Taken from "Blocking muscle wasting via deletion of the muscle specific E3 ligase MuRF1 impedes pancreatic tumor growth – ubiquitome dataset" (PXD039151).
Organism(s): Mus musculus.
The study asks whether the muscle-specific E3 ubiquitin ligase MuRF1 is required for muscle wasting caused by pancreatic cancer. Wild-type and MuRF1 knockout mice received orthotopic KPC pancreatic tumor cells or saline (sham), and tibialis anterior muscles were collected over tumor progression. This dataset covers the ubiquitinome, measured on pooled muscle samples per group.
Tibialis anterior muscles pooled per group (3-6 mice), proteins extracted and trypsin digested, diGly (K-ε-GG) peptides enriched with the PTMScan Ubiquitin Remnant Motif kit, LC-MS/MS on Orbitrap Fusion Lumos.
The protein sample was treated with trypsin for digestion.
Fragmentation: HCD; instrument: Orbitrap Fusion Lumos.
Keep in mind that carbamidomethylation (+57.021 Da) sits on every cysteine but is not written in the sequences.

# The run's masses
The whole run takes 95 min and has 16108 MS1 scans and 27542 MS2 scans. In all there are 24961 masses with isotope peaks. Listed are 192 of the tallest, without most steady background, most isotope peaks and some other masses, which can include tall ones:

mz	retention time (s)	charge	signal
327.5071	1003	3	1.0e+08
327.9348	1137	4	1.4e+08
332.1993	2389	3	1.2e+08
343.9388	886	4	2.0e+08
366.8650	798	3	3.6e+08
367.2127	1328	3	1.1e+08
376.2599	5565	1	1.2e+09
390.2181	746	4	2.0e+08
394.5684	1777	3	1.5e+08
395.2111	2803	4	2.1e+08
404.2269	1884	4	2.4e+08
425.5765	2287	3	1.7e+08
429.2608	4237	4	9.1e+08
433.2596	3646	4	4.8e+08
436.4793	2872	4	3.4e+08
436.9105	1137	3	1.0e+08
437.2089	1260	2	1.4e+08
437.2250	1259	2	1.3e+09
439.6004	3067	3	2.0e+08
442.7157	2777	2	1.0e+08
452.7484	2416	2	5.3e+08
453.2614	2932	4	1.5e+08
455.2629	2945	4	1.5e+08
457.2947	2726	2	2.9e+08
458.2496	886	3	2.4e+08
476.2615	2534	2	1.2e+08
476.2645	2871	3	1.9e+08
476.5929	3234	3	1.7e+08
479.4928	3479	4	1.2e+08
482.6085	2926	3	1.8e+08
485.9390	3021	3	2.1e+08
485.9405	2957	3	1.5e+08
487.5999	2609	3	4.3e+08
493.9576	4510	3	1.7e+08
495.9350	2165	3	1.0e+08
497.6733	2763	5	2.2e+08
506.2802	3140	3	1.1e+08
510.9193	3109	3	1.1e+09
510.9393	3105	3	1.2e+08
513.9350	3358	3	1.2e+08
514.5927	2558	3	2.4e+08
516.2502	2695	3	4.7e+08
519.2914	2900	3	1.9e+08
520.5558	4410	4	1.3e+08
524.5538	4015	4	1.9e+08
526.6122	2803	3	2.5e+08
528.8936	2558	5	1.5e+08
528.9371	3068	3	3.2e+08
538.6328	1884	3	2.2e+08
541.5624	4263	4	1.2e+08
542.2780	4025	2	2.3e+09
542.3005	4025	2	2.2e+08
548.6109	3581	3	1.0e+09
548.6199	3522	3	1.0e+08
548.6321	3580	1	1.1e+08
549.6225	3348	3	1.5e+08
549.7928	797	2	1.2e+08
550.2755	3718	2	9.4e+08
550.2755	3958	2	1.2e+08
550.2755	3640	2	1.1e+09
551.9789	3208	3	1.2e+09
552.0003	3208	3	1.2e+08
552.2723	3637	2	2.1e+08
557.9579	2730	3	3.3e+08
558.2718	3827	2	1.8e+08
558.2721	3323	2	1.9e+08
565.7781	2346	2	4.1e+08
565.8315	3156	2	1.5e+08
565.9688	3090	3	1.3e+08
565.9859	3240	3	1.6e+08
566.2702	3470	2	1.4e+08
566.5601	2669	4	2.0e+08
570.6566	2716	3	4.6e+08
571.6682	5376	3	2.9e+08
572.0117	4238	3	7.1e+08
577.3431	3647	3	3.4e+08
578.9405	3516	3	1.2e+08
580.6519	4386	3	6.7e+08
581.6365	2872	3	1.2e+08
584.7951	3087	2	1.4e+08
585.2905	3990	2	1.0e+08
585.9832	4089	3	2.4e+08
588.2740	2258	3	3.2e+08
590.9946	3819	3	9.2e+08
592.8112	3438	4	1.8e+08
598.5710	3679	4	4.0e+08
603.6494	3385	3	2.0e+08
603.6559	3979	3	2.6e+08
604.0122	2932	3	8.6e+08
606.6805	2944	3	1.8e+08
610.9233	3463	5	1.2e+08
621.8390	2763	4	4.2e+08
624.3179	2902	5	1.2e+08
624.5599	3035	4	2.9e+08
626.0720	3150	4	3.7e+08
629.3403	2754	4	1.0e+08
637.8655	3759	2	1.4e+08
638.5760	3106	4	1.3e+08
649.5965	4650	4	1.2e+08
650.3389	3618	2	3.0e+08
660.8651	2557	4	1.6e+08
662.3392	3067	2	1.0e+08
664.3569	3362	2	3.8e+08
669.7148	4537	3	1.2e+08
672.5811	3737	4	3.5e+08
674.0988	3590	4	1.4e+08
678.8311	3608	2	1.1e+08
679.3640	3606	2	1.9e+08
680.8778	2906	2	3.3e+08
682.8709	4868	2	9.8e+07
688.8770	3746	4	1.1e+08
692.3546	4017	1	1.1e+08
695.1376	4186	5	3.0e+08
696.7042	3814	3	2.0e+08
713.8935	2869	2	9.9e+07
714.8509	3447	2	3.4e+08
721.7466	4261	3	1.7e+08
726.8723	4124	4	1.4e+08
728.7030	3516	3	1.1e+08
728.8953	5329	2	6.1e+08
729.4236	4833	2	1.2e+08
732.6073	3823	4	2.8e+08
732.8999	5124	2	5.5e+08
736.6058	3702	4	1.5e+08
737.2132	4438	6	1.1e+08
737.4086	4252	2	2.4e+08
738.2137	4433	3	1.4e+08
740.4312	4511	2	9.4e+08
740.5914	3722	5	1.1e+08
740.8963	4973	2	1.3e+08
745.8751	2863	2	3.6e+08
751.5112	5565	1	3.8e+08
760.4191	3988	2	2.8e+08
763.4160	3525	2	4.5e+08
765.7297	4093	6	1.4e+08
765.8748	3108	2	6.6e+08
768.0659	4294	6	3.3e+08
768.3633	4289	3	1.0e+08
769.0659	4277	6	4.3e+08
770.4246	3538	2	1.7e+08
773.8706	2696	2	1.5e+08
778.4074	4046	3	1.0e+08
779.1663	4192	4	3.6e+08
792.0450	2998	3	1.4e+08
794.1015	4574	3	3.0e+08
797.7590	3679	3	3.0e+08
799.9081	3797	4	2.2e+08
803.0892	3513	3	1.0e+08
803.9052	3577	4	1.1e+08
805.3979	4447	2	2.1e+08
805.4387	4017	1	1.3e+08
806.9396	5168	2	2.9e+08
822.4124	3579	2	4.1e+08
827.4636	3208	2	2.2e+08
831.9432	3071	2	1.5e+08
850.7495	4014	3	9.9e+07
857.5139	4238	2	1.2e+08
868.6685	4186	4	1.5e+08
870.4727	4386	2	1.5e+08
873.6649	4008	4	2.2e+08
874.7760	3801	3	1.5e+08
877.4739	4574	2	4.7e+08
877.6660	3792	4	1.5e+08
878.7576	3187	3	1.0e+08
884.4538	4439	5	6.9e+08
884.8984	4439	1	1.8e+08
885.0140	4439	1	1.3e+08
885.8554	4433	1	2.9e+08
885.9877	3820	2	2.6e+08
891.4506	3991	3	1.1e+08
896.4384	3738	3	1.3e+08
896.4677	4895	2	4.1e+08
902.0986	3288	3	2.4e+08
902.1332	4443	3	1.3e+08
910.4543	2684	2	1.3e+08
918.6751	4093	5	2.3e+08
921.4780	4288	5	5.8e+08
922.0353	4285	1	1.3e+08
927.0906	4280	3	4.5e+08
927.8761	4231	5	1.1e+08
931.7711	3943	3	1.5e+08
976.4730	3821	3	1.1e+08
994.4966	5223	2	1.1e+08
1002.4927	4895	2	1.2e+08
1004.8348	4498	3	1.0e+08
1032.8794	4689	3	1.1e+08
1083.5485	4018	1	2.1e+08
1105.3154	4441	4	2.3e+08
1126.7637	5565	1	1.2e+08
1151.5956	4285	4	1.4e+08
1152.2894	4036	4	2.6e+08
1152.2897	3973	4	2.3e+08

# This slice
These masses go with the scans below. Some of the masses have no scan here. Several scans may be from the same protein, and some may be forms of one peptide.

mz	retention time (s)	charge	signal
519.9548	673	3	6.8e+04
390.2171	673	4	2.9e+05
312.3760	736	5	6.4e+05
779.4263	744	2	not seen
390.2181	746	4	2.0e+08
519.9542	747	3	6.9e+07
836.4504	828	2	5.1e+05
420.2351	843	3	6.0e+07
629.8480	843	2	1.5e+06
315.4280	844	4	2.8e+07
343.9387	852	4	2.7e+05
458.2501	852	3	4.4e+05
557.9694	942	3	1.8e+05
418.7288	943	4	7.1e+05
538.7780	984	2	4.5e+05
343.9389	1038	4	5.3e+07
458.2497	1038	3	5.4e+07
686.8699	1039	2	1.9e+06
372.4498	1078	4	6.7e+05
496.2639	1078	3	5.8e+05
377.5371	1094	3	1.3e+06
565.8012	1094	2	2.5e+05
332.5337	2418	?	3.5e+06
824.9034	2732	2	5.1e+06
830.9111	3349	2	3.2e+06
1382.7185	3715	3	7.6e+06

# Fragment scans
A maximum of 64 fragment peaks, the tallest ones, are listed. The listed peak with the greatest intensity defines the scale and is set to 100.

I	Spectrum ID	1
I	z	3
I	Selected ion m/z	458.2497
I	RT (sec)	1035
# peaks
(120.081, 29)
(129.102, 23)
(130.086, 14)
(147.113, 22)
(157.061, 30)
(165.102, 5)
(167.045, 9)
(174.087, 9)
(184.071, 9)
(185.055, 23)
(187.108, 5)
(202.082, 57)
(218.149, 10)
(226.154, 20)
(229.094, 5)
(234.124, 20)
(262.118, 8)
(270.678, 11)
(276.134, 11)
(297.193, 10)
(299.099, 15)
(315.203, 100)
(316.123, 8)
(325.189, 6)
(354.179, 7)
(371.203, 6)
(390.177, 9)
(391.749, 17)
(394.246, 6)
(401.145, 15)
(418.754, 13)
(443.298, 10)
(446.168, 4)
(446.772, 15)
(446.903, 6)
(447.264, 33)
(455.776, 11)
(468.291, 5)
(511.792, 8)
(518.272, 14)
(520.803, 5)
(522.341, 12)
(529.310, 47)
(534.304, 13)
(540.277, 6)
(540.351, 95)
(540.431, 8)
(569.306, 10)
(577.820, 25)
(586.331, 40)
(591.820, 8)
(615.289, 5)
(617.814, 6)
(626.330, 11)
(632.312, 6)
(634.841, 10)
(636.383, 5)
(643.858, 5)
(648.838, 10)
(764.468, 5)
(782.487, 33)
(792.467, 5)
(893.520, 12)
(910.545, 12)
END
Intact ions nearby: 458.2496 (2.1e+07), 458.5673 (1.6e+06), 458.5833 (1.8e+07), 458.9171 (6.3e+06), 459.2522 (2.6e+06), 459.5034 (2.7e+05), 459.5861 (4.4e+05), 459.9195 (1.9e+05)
Assigned peaks: 315.20 [y3], 540.35 [y5], 202.08 [b2], 529.31 [y8^2], 586.33 [y9^2], 782.49 [y6], 447.26 [y7-NH3^2], 120.08 [immonium F], 577.82 [y9-NH3^2], 129.10 [y1-H2O], 185.06 [b2-NH3], 147.11 [y1], 234.12 [NF-CO internal], 226.15 [PK internal], 391.75 [y6^2], 299.10 [b3-NH3], 518.27 [FQK[+114.0429] internal], 130.09 [y1-NH3], 910.55 [y7], 893.52 [y7-NH3], 270.68 [y5^2], 455.78 [y7^2], 276.13 [FQ internal], 218.15 [y2], 297.19 [y3-H2O], 634.84 [y10-NH3^2], 443.30 [y4], 174.09 [a2], 184.07 [b2-H2O], 390.18 [NFQ internal], 316.12 [b3], 262.12 [NF internal], 632.31 [NFQK[+114.0429] internal], 371.20 [QK[+114.0429] internal], 394.25 [PKPA internal], 468.29 [K[+114.0429]PK internal], 229.09 [NN internal], 520.80 [y8-NH3^2], 446.17 [b4-NH3]
Sequence: SNNFQK[+114.0429]PKPAK
Est. probability: 99%

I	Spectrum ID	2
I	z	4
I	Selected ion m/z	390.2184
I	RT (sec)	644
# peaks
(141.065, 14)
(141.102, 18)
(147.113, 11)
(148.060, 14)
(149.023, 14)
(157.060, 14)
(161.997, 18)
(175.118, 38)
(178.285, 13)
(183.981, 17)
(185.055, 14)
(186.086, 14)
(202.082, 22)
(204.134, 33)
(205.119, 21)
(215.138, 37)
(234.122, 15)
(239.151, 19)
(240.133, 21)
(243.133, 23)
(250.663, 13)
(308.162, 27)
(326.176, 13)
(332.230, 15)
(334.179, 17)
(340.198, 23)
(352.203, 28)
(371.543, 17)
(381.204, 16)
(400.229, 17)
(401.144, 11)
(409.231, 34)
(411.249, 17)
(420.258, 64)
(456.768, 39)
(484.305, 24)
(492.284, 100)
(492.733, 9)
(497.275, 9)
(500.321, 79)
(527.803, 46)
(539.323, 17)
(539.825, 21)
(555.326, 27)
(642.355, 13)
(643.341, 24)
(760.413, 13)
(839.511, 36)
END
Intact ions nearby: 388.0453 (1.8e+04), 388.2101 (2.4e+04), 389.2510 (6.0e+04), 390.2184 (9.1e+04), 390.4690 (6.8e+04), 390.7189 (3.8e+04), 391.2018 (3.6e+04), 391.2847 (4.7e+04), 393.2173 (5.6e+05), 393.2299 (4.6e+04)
Relative to scan 1, the neutral mass is about 185.12 Da heavier. Recurring here: that scan's b2 and y1. Shifted by that mass, divided by the ion's charge: scan 1's y3 to 500.32 (y5 here), y6^2 to 484.31 (y8^2 here).
Assigned peaks: 500.32 [y5], 420.26 [y7^2], 839.51 [y7], 204.13 [y2], 484.31 [y8^2], 202.08 [b2], 539.83 [y9-NH3^2], 332.23 [y3], 185.06 [b2-NH3], 250.66 [y5^2], 147.11 [y1]
Sequence: SNNFQKPK[+114.0429]PAKGK
Est. probability: 99%

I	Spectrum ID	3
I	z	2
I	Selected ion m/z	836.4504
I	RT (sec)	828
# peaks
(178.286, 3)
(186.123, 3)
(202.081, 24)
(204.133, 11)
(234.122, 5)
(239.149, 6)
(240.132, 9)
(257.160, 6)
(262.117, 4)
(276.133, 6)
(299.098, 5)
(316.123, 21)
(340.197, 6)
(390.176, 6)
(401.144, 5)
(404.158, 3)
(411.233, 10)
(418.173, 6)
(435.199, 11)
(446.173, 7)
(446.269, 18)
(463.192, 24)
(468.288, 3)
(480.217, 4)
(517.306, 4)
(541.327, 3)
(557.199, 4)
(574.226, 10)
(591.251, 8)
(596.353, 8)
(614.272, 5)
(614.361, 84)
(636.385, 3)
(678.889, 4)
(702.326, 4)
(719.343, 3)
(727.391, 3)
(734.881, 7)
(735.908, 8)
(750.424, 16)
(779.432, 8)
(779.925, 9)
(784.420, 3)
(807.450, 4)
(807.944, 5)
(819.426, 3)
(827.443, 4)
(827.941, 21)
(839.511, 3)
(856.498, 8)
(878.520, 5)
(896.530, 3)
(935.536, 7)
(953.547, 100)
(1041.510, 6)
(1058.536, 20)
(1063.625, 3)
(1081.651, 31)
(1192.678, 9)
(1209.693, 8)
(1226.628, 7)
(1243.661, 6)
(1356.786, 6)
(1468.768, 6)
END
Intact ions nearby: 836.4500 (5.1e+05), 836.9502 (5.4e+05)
Relative to scan 2, the neutral mass is about 114.04 Da heavier. The peaks in common include that scan's b2 and y2. Shifted by that mass, divided by the ion's charge: scan 2's y3 to 446.27, y5 to 614.36, y7 to 953.55, y8^2 to 541.33.
Assigned peaks: 953.55 [y7], 614.36 [y5], 1081.65 [y8], 202.08 [b2], 463.19 [b4], 316.12 [b3], 827.94 [parent-NH3^2], 1058.54 [b8], 446.27 [y3], 750.42 [PK[+114.0429]PAK[+114.0429] internal], 435.20 [a4], 204.13 [y2], 411.23 [K[+114.0429]PA internal], 574.23 [b5-NH3], 1192.68 [y9-NH3], 596.35 [QKPK[+114.0429] internal], 591.25 [b5], 1209.69 [y9], 735.91 [y11^2], 856.50 [y6], 1226.63 [b10], 446.17 [b4-NH3], 734.88 [b11^2], 390.18 [NFQ internal], 1041.51 [b8-NH3], 1356.79 [y10], 276.13 [FQ internal], 257.16 [QK internal], 340.20 [PK[+114.0429] internal], 1468.77 [b11], 234.12 [NF-CO internal], 299.10 [b3-NH3], 678.89 [y10^2], 827.44 [parent-H2O^2], 262.12 [NF internal], 517.31 [y4], 702.33 [b6-NH3], 807.45 [PK[+114.0429]PAK[+114.0429]G internal], 468.29 [KPK[+114.0429] internal], 541.33 [y8^2], 784.42 [y12-NH3^2], 186.12 [y2-H2O], 727.39 [y11-NH3^2], 719.34 [b6]
Sequence: SNNFQKPK[+114.0429]PAK[+114.0429]GK
Est. probability: 90%

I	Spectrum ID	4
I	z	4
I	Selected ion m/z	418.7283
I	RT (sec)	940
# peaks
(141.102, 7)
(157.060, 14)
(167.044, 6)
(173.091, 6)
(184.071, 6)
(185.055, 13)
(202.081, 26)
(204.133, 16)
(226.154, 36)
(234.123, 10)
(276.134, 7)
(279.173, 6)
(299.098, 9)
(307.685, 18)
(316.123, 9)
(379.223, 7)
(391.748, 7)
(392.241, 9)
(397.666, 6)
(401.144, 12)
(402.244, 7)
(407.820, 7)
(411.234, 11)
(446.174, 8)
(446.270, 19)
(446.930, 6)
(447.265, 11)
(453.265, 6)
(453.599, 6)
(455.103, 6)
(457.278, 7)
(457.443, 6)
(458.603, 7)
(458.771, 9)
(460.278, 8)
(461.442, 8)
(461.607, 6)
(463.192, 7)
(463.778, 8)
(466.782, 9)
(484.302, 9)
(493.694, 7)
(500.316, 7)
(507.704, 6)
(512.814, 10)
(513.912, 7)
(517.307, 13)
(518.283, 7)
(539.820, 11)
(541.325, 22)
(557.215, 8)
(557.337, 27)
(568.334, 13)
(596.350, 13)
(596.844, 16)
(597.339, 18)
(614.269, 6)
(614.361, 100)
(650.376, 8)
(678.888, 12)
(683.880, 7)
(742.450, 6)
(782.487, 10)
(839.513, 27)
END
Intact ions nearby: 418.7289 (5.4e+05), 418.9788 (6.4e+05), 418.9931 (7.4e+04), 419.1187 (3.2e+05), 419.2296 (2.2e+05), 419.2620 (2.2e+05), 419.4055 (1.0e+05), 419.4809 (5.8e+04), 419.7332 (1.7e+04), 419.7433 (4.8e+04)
Same neutral mass as scan 3, in a different charge state, but 2 min later. A modification may sit on another residue here, which would move the fragments between the two sites. Recurring here: that scan's b3, b4, y2, y3, y4, y5, y8^2 and y10^2.
Assigned peaks: 614.36 [y5], 226.15 [PK internal], 839.51 [y7], 202.08 [b2], 541.33 [y8^2], 446.27 [y3], 597.34 [y5-NH3], 307.69 [y5^2], 596.84 [y9-NH3^2], 204.13 [y2], 517.31 [y4], 596.35 [QK[+114.0429]PK internal], 185.06 [b2-NH3], 678.89 [y10^2], 411.23 [PAK[+114.0429] internal], 299.10 [b3-NH3], 316.12 [b3], 276.13 [FQ internal], 463.19 [b4], 742.45 [y6], 184.07 [b2-H2O]
Sequence: SNNFQK[+114.0429]PKPAK[+114.0429]GK
Est. probability: 85%

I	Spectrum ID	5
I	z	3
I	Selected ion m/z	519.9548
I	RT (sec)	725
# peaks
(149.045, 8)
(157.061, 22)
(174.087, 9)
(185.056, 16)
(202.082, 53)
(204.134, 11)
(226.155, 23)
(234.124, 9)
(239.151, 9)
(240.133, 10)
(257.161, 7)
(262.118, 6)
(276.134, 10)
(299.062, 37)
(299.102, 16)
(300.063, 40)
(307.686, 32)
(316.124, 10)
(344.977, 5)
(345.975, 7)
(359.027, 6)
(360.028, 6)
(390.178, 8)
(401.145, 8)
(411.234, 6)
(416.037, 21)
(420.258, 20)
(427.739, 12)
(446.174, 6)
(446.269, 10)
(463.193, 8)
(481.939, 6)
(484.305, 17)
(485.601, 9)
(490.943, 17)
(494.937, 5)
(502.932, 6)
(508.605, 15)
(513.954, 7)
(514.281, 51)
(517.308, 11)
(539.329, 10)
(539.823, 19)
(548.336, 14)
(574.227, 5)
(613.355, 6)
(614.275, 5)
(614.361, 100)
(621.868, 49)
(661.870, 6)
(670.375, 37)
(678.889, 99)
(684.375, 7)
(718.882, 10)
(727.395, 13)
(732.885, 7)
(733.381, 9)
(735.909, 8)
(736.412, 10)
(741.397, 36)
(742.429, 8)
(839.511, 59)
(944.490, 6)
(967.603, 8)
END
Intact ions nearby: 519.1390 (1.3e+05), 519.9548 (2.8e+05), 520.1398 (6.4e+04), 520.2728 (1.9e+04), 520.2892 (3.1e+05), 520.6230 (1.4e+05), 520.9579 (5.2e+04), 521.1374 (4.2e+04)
The same neutral mass as scan 2, at another charge. A modification may sit on another residue here, which would move the fragments between the two sites. Shared peaks include that scan's b2, y2, y7, y7^2 and y8^2.
Assigned peaks: 614.36 [y5], 678.89 [y11^2], 839.51 [y7], 202.08 [b2], 514.28 [parent-NH3^3], 621.87 [y10^2], 670.38 [y11-NH3^2], 307.69 [y5^2], 226.16 [KP internal], 420.26 [y7^2], 539.82 [y9-NH3^2], 490.94 [y12^3], 484.31 [y8^2], 185.06 [b2-NH3], 548.34 [y9^2], 727.40 [y12-NH3^2], 517.31 [y4], 204.13 [y2], 736.41 [y12^2 isotope], 539.33 [KPAK[+114.0429] internal], 446.27 [y3], 276.13 [FQ internal], 316.12 [b3], 174.09 [a2], 234.12 [NF-CO internal], 390.18 [NFQ internal], 735.91 [y12^2], 463.19 [b4], 967.60 [y8], 513.95 [parent-H2O^3], 257.16 [QK internal], 411.23 [PAK[+114.0429] internal], 262.12 [NF internal], 613.36 [y10-NH3^2], 944.49 [b8], 574.23 [b5-NH3]
Sequence: SNNFQKPKPAK[+114.0429]GK
Est. probability: 98%

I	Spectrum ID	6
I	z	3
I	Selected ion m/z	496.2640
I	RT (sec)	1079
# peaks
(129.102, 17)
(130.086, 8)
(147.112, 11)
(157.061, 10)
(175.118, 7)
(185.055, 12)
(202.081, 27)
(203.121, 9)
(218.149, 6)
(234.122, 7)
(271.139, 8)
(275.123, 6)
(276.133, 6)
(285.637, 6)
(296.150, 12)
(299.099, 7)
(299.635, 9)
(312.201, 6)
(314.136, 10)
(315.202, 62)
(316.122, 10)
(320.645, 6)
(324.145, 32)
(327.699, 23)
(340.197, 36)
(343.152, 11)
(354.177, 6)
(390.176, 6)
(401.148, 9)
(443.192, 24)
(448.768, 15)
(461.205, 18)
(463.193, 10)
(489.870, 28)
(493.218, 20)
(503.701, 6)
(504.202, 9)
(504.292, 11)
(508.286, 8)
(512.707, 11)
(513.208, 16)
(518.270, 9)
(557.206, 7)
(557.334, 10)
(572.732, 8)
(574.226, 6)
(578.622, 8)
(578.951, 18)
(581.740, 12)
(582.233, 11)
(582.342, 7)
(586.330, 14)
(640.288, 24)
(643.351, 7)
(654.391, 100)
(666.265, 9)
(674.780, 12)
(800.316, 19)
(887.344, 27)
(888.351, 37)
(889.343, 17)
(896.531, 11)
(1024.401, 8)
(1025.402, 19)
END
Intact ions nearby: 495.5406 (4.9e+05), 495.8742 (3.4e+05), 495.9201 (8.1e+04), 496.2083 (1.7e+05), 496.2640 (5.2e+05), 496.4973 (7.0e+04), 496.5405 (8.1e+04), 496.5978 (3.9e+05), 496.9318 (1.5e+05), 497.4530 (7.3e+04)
Against scan 1, the neutral mass is about 114.04 Da heavier. Recurring here: scan 1's b2, b3, y1, y2 and y3. Moved by the same mass, divided by the ion's charge: that scan's y4 to 557.33, y5 to 654.39, y5^2 to 327.70, y6 to 896.53, y6^2 to 448.77.
Assigned peaks: 654.39 [y5], 315.20 [y3], 202.08 [b2], 327.70 [y5^2], 129.10 [y1-H2O], 448.77 [y6^2], 586.33 [y8^2], 185.06 [b2-NH3], 896.53 [y6], 147.11 [y1], 557.33 [y4], 463.19 [b4], 316.12 [b3], 518.27 [FQK[+114.0429] internal], 508.29 [PK[+114.0429]PA internal], 130.09 [y1-NH3], 299.10 [b3-NH3], 643.35 [y9^2], 390.18 [NFQ internal], 574.23 [b5-NH3], 218.15 [y2]
Sequence: SNNFQK[+114.0429]PK[+114.0429]PAK
Est. probability: 90%

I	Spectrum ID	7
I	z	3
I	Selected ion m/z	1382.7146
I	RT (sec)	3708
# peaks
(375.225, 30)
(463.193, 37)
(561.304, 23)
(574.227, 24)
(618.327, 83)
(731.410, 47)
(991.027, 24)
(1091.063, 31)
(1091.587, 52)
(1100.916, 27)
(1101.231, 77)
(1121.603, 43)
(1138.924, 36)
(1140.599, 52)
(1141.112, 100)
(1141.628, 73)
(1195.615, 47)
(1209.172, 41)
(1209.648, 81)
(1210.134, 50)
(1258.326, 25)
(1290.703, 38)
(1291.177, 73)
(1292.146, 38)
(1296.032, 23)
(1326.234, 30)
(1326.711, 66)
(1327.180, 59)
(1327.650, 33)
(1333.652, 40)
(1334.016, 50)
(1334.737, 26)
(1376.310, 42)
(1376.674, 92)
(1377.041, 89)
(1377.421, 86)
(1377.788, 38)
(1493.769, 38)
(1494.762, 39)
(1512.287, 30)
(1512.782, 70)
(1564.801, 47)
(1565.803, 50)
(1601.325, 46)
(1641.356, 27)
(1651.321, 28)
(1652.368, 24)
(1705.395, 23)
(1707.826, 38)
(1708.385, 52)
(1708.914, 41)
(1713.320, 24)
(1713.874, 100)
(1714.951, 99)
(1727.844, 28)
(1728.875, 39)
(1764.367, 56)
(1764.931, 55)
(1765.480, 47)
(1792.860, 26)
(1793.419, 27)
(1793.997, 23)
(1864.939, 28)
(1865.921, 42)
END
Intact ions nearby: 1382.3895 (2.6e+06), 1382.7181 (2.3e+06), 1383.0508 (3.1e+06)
Assigned peaks: 1141.11 [b21^2], 618.33 [y5], 1209.65 [b22^2], 1291.18 [b23^2], 1512.78 [b28^2], 1326.71 [b24^2], 1091.59 [b20^2], 1565.80 [y14 isotope], 1564.80 [y14], 731.41 [y6], 1121.60 [y9], 1494.76 [y13 isotope], 1493.77 [y13], 463.19 [b4], 375.23 [y3], 1727.84 [y15], 1864.94 [y16], 1651.32 [b30^2], 574.23 [b5-H2O], 561.30 [y4]
Sequence: SNNFQ[+0.9840]KPKPAKGKAEAHFSLVHYAGTVDYNIIGWLDK with an M+1 precursor
Est. probability: 40%
Runners-up: SNN[+0.9840]FQKPKPAKGKAEAHFSLVHYAGTVDYNIIGWLDK with an M+1 precursor (confidence 25%); SN[+0.9840]NFQKPKPAKGKAEAHFSLVHYAGTVDYNIIGWLDK with an M+1 precursor (confidence 25%)

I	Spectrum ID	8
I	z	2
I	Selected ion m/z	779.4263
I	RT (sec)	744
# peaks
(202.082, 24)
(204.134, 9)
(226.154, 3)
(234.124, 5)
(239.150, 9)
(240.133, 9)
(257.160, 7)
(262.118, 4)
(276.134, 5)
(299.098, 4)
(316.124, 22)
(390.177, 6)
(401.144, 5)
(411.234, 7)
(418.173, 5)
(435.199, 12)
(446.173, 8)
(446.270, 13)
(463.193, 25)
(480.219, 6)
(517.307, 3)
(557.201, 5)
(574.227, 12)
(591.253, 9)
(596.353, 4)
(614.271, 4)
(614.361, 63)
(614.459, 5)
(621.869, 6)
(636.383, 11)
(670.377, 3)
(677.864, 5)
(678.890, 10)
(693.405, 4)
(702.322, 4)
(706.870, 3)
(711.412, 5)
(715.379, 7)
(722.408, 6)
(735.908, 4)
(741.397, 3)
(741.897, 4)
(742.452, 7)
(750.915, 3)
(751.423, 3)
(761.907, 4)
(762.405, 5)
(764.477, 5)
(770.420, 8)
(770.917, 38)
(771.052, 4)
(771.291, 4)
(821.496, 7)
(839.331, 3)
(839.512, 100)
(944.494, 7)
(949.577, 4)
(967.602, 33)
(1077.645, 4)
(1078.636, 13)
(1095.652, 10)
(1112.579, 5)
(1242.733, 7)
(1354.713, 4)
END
The same neutral mass as scan 5, in a different charge state and at about the same time. Recurring here: scan 5's y3, y4, y5, y7, y8, y10^2, y11^2 and y12^2.
Assigned peaks: 839.51 [y7], 614.36 [y5], 770.92 [parent-NH3^2], 967.60 [y8], 463.19 [b4], 202.08 [b2], 316.12 [b3], 446.27 [y3], 1078.64 [y9-NH3], 574.23 [b5-NH3], 435.20 [a4], 636.38 [PKPAK[+114.0429] internal], 678.89 [y11^2], 1095.65 [y9], 204.13 [y2], 591.25 [b5], 446.17 [b4-NH3], 770.42 [parent-H2O^2], 944.49 [b8], 1242.73 [y10], 742.45 [y6], 257.16 [QK internal], 411.23 [PAK[+114.0429] internal], 621.87 [y10^2], 390.18 [NFQ internal], 276.13 [FQ internal], 234.12 [NF-CO internal], 677.86 [b11^2], 1112.58 [b10], 299.10 [b3-NH3], 735.91 [y12^2], 1354.71 [b11], 693.41 [PKPAK[+114.0429]G internal], 262.12 [NF internal], 702.32 [b6-NH3], 670.38 [y11-NH3^2], 517.31 [y4], 226.15 [KP internal]
Sequence: SNNFQKPKPAK[+114.0429]GK
Est. probability: 99%

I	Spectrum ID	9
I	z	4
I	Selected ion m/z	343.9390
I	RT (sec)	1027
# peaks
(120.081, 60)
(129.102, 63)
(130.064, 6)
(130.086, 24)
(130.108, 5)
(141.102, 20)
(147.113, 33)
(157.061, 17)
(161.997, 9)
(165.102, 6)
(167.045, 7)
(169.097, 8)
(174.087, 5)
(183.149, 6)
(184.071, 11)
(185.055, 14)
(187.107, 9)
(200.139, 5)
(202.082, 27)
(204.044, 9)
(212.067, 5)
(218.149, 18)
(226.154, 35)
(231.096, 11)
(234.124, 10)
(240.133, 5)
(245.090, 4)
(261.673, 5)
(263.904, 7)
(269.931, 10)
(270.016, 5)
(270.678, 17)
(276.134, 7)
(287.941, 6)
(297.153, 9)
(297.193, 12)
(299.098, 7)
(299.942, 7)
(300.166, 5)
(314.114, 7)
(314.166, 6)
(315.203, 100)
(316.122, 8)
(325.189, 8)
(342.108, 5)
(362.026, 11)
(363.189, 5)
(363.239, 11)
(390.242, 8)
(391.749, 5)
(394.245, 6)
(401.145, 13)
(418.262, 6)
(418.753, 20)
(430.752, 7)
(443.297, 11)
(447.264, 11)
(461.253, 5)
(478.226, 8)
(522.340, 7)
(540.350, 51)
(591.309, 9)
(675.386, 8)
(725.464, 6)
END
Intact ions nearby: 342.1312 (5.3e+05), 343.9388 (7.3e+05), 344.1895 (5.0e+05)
The same neutral mass as scan 1, at another charge and at about the same time. The peaks in common include that scan's b3, y1, y2, y3, y4, y5, y5^2 and y6^2.
Assigned peaks: 315.20 [y3], 129.10 [y1-H2O], 120.08 [immonium F], 540.35 [y5], 226.15 [PK internal], 147.11 [y1], 202.08 [b2], 130.09 [y1-NH3], 141.10 [PA-CO internal], 218.15 [y2], 270.68 [y5^2], 185.06 [b2-NH3], 297.19 [y3-H2O], 447.26 [y7-NH3^2], 184.07 [b2-H2O], 443.30 [y4], 169.10 [PA internal], 316.12 [b3], 299.10 [b3-NH3], 276.13 [FQ internal], 394.25 [PKPA internal], 391.75 [y6^2], 174.09 [a2], 200.14 [y2-H2O]
Sequence: SNNFQK[+114.0429]PKPAK
Est. probability: 99%

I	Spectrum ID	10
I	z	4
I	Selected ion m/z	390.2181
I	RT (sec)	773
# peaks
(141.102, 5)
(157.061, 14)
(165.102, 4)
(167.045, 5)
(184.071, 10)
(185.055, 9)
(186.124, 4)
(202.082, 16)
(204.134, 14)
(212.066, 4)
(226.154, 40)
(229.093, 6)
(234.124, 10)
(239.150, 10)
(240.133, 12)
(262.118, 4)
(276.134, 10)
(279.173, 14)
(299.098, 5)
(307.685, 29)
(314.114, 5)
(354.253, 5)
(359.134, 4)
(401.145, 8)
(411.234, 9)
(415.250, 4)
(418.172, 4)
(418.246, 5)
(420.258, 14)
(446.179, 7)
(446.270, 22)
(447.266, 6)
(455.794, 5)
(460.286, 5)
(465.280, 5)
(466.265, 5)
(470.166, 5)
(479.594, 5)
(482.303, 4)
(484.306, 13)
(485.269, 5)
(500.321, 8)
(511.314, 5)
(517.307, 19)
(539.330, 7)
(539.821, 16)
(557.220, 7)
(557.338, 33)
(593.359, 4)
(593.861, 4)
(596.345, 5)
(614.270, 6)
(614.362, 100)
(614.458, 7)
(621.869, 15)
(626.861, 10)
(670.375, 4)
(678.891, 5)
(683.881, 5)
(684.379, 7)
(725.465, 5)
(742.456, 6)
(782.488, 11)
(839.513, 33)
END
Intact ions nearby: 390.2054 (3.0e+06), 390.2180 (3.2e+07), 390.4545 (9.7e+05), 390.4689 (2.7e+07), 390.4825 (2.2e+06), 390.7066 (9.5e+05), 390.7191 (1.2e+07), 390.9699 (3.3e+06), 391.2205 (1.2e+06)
The same neutral mass as scan 5, in a different charge state. Recurring here: that scan's y4, y5, y5^2, y7, y7^2, y8^2, y10^2 and y11^2.
Assigned peaks: 614.36 [y5], 226.15 [KP internal], 839.51 [y7], 307.69 [y5^2], 446.27 [y3], 517.31 [y4], 202.08 [b2], 539.82 [y9-NH3^2], 621.87 [y10^2], 204.13 [y2], 420.26 [y7^2], 484.31 [y8^2], 184.07 [b2-H2O], 234.12 [NF-CO internal], 276.13 [FQ internal], 411.23 [PAK[+114.0429] internal], 185.06 [b2-NH3], 539.33 [KPAK[+114.0429] internal], 742.46 [y6], 229.09 [NN internal], 299.10 [b3-NH3], 678.89 [y11^2], 186.12 [y2-H2O], 670.38 [y11-NH3^2], 262.12 [NF internal]
Sequence: SNNFQKPKPAK[+114.0429]GK
Est. probability: 99%

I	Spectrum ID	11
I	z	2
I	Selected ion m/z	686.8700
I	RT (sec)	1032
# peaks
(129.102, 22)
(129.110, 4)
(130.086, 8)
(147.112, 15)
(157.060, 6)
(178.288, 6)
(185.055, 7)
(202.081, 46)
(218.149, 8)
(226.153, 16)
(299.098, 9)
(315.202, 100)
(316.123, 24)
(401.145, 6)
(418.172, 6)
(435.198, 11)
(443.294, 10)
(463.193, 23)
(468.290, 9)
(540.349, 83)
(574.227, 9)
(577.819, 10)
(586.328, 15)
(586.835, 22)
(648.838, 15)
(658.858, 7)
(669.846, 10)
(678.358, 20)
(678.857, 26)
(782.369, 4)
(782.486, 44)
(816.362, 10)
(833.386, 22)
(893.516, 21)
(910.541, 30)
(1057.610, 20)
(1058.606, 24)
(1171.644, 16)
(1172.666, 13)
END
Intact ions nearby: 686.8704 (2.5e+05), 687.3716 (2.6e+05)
Same neutral mass as scan 9, at another charge and at about the same time. Recurring here: scan 9's b2, b3, y1, y2, y3, y4 and y5.
Assigned peaks: 315.20 [y3], 540.35 [y5], 202.08 [b2], 782.49 [y6], 910.54 [y7], 678.86 [parent-NH3^2 isotope], 1058.61 [y8 isotope], 316.12 [b3], 463.19 [b4], 129.10 [y1-H2O], 833.39 [b6], 893.52 [y7-NH3], 678.36 [parent-NH3^2], 1057.61 [y8], 226.15 [PK internal], 1171.64 [y9], 147.11 [y1], 586.33 [y9^2], 435.20 [a4], 443.29 [y4], 816.36 [b6-NH3], 577.82 [y9-NH3^2], 574.23 [b5-NH3], 299.10 [b3-NH3], 468.29 [K[+114.0429]PK internal], 130.09 [y1-NH3], 218.15 [y2], 185.06 [b2-NH3]
Sequence: SNNFQK[+114.0429]PKPAK
Est. probability: 99%

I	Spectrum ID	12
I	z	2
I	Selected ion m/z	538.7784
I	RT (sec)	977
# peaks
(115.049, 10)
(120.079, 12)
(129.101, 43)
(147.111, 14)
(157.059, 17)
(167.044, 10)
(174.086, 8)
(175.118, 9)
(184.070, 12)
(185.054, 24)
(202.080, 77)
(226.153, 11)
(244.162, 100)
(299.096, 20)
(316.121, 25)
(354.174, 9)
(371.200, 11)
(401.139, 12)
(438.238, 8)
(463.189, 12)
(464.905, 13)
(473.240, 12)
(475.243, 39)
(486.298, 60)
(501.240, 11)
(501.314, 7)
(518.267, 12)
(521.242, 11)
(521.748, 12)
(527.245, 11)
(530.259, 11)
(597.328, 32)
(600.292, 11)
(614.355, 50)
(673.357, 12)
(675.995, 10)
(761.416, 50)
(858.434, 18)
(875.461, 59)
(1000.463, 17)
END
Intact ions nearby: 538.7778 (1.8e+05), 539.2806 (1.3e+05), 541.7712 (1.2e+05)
Against scan 11, the neutral mass is about 296.18 Da lighter. Recurring here: scan 11's b2, b3, b4 and y1. Shifted by that mass: scan 11's y5 to 244.16 (y2 here), y6 to 486.30 (y3 here), y7 to 614.36 (y4 here), y8 to 761.42 (y5 here), y9 to 875.46 (y6 here).
Assigned peaks: 244.16 [y2], 202.08 [b2], 486.30 [y3], 875.46 [y6], 614.36 [y4], 761.42 [y5], 129.10 [y1-H2O], 597.33 [y4-NH3], 316.12 [b3], 185.05 [b2-NH3], 299.10 [b3-NH3], 858.43 [y6-NH3], 147.11 [y1], 463.19 [b4], 518.27 [FQK[+114.0429] internal], 120.08 [immonium F], 184.07 [b2-H2O], 226.15 [y2-H2O], 371.20 [QK[+114.0429] internal], 530.26 [parent-NH3^2], 174.09 [a2], 438.24 [y6^2]
Sequence: SNNFQK[+114.0429]PK
Est. probability: 99%

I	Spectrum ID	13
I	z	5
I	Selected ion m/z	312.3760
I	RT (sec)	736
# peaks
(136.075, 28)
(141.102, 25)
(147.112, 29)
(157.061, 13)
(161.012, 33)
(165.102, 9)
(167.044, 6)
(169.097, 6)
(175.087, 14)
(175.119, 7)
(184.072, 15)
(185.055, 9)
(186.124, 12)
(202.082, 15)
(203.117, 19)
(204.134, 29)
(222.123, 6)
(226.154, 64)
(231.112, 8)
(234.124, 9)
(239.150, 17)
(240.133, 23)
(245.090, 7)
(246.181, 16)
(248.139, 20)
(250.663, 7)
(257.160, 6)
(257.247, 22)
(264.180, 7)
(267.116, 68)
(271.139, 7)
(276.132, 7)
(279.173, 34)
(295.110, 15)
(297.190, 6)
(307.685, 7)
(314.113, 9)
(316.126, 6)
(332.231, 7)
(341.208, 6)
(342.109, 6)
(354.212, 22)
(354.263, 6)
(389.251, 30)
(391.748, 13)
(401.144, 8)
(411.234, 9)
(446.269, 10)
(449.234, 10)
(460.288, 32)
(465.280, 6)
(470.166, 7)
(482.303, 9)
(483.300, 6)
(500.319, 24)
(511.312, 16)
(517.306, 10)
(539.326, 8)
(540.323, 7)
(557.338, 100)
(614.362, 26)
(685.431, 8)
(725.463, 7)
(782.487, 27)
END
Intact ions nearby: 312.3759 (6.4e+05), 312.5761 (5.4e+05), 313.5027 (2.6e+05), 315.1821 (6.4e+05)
Same neutral mass as scan 2, at another charge, but 2 min later. A modification may sit on another residue here, which would move the fragments between the two sites. The peaks in common include that scan's b2, y1, y2, y3, y5 and y5^2.
Assigned peaks: 147.11 [y1], 204.13 [y2], 500.32 [y5], 202.08 [b2], 184.07 [b2-H2O], 186.12 [y2-H2O], 185.06 [b2-NH3], 332.23 [y3], 725.46 [y7], 250.66 [y5^2], 316.13 [b3]
Sequence: SNNFQK[+114.0429]PKPAKGK
Est. probability: 50%
Runners-up: SNNFQKPKPAK[+114.0429]GK (confidence 30%); SNNFQKPK[+114.0429]PAKGK (confidence 5%)
The site of the modification is ambiguous.

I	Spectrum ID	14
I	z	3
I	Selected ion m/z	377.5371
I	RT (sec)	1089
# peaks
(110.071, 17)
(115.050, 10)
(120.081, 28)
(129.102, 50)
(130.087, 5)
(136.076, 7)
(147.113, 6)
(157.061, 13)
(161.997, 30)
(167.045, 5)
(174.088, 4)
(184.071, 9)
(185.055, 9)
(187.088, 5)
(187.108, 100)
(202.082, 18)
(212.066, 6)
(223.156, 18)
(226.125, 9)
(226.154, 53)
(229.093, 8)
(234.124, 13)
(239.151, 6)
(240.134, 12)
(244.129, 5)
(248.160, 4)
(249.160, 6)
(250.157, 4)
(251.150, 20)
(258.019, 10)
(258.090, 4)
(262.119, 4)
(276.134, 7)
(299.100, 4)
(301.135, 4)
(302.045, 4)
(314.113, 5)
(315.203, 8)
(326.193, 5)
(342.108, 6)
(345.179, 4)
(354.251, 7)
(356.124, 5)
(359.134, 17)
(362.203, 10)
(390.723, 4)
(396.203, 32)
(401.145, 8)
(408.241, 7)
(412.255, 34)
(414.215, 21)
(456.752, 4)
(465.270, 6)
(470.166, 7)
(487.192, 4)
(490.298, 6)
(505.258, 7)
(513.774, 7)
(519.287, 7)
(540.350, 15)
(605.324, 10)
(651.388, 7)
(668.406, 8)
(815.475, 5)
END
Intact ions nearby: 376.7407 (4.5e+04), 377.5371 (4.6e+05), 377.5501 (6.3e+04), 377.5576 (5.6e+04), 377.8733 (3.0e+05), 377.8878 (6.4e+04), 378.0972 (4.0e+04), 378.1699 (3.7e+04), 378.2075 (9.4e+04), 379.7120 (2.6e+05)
Against scan 12, this peptide measures about 54.05 Da heavier. Shared peaks include scan 12's b2. Moved by the same mass: scan 12's y3 to 540.35 (y5 here), y4 to 668.41 (y6 here), y5 to 815.48 (y7 here).
Assigned peaks: 187.11 [y2], 412.26 [y4], 120.08 [immonium F], 202.08 [b2], 540.35 [y5], 184.07 [b2-H2O], 185.06 [b2-NH3], 315.20 [y3], 668.41 [y6], 513.77 [y9-NH3^2], 354.25 [KPK internal], 651.39 [y6-NH3], 408.24 [y7^2], 815.48 [y7], 326.19 [y6-NH3^2], 456.75 [y8-NH3^2], 299.10 [b3-NH3], 174.09 [a2]
Sequence: SNNFQKPKPA
Est. probability: 99%

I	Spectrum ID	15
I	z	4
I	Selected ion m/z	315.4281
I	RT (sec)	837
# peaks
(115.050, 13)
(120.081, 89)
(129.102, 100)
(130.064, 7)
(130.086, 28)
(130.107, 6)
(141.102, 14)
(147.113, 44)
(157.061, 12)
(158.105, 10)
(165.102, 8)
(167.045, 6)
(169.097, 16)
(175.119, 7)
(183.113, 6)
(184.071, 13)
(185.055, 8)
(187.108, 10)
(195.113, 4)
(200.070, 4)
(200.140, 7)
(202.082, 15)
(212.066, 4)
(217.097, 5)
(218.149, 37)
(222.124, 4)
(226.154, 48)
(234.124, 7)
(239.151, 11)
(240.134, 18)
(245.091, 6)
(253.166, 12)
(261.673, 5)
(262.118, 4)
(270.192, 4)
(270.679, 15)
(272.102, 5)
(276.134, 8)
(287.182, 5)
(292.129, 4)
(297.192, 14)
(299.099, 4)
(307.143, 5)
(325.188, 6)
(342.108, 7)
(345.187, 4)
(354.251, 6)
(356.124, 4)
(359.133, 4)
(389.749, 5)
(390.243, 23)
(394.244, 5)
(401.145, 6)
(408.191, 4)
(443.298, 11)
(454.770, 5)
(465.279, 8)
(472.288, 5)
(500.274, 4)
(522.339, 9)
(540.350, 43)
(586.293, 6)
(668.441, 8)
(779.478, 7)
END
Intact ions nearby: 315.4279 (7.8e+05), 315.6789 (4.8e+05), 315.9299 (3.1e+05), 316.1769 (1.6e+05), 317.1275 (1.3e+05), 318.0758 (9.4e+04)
Against scan 11, the neutral mass is about 114.04 Da lighter. Recurring here: that scan's b2, y1, y2, y4 and y5. Moved by the same mass: scan 11's y6 to 668.44.
Assigned peaks: 129.10 [y1-H2O], 120.08 [immonium F], 226.15 [KP internal], 147.11 [y1], 540.35 [y5], 218.15 [y2], 130.09 [y1-NH3], 390.24 [y7-NH3^2], 169.10 [PA internal], 202.08 [b2], 270.68 [y5^2], 141.10 [PA-CO internal], 297.19 [y3-H2O], 184.07 [b2-H2O], 443.30 [y4], 158.11 [y3^2], 668.44 [y6], 185.06 [b2-NH3], 276.13 [FQ internal], 234.12 [NF-CO internal], 200.14 [y2-H2O], 779.48 [y7-NH3], 354.25 [KPK internal], 472.29 [y8^2], 394.24 [PKPA internal], 299.10 [b3-NH3], 262.12 [NF internal]
Sequence: SNNFQKPKPAK
Est. probability: 99%

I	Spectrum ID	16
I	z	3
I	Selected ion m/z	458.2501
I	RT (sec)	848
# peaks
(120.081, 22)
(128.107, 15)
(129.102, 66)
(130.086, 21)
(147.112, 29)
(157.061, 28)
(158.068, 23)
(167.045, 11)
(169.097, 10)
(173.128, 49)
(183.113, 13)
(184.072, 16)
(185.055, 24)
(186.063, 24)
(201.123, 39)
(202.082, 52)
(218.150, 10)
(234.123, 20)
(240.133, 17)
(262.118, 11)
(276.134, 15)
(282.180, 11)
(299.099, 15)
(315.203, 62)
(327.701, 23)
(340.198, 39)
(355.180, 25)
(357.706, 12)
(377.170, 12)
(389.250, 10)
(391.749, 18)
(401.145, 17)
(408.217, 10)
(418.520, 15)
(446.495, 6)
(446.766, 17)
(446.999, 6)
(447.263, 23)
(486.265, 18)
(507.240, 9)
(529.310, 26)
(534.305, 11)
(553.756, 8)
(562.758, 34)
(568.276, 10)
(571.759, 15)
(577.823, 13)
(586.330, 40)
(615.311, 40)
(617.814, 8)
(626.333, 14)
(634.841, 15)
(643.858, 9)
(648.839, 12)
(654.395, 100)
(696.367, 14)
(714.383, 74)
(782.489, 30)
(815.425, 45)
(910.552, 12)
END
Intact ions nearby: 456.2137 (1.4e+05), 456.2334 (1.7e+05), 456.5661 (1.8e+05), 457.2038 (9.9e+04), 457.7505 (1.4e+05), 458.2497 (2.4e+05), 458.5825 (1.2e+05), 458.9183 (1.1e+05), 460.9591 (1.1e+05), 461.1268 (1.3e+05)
Same precursor as scan 1, but 3 min earlier. A modification may sit on another residue here, which would move the fragments between the two sites. Recurring here: scan 1's y1, y2, y3, y6, y6^2, y7, y8^2 and y9^2.
Assigned peaks: 654.40 [y5], 129.10 [y1-H2O], 315.20 [y3], 202.08 [b2], 586.33 [y9^2], 340.20 [PK[+114.0429] internal], 201.12 [y2-NH3], 782.49 [y6], 147.11 [y1], 529.31 [y8^2], 185.06 [b2-NH3], 447.26 [y7-NH3^2], 327.70 [y5^2], 120.08 [immonium F], 130.09 [y1-NH3], 234.12 [NF-CO internal], 391.75 [y6^2], 184.07 [b2-H2O], 299.10 [b3-NH3], 276.13 [FQ internal], 634.84 [y10-NH3^2], 577.82 [y9-NH3^2], 910.55 [y7], 262.12 [NF internal], 169.10 [PA internal], 218.15 [y2]
Sequence: SNNFQKPK[+114.0429]PAK
Est. probability: 99%

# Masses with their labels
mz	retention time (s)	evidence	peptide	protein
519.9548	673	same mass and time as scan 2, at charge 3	SNNFQKPK[+114.0429]PAKGK	Myh4 (or a close relative)
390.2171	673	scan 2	SNNFQKPK[+114.0429]PAKGK	Myh4 (or a close relative)
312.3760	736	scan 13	SNNFQK[+114.0429]PKPAKGK (site uncertain)	Myh4 (or a close relative)
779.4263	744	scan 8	SNNFQKPKPAK[+114.0429]GK	Myh4 (or a close relative)
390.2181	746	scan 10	SNNFQKPKPAK[+114.0429]GK	Myh4 (or a close relative)
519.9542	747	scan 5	SNNFQKPKPAK[+114.0429]GK	Myh4 (or a close relative)
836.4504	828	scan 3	SNNFQKPK[+114.0429]PAK[+114.0429]GK	Myh4 (or a close relative)
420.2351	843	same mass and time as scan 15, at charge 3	SNNFQKPKPAK	Myh4 (or a close relative)
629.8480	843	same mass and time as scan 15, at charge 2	SNNFQKPKPAK	Myh4 (or a close relative)
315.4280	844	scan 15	SNNFQKPKPAK	Myh4 (or a close relative)
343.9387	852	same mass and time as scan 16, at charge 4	SNNFQKPK[+114.0429]PAK	Myh4 (or a close relative)
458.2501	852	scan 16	SNNFQKPK[+114.0429]PAK	Myh4 (or a close relative)
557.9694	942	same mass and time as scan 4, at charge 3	SNNFQK[+114.0429]PKPAK[+114.0429]GK	Myh4 (or a close relative)
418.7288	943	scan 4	SNNFQK[+114.0429]PKPAK[+114.0429]GK	Myh4 (or a close relative)
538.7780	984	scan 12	SNNFQK[+114.0429]PK	Myh4 (or a close relative)
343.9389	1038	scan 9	SNNFQK[+114.0429]PKPAK	Myh4 (or a close relative)
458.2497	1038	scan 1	SNNFQK[+114.0429]PKPAK	Myh4 (or a close relative)
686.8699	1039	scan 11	SNNFQK[+114.0429]PKPAK	Myh4 (or a close relative)
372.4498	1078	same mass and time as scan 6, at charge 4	SNNFQK[+114.0429]PK[+114.0429]PAK	Myh4 (or a close relative)
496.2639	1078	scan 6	SNNFQK[+114.0429]PK[+114.0429]PAK	Myh4 (or a close relative)
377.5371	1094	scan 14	SNNFQKPKPA	Myh4 (or a close relative)
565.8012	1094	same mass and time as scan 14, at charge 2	SNNFQKPKPA	Myh4 (or a close relative)
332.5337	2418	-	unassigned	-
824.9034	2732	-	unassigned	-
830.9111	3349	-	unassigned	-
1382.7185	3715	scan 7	SNNFQ[+0.9840]KPKPAKGKAEAHFSLVHYAGTVDYNIIGWLDK with an M+1 precursor (uncertain)	Myh4

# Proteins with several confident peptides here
- Scans 1, 2, 3, 4, 5, 6, 7, 8, 9, 10, 11, 12, 13, 14, 15 and 16: 5 peptides of Myosin-4 (Myh4, Q5SX39). These scans cover residues 563-599 of its 1939 residues. 4 of the peptides could also come from a close relative.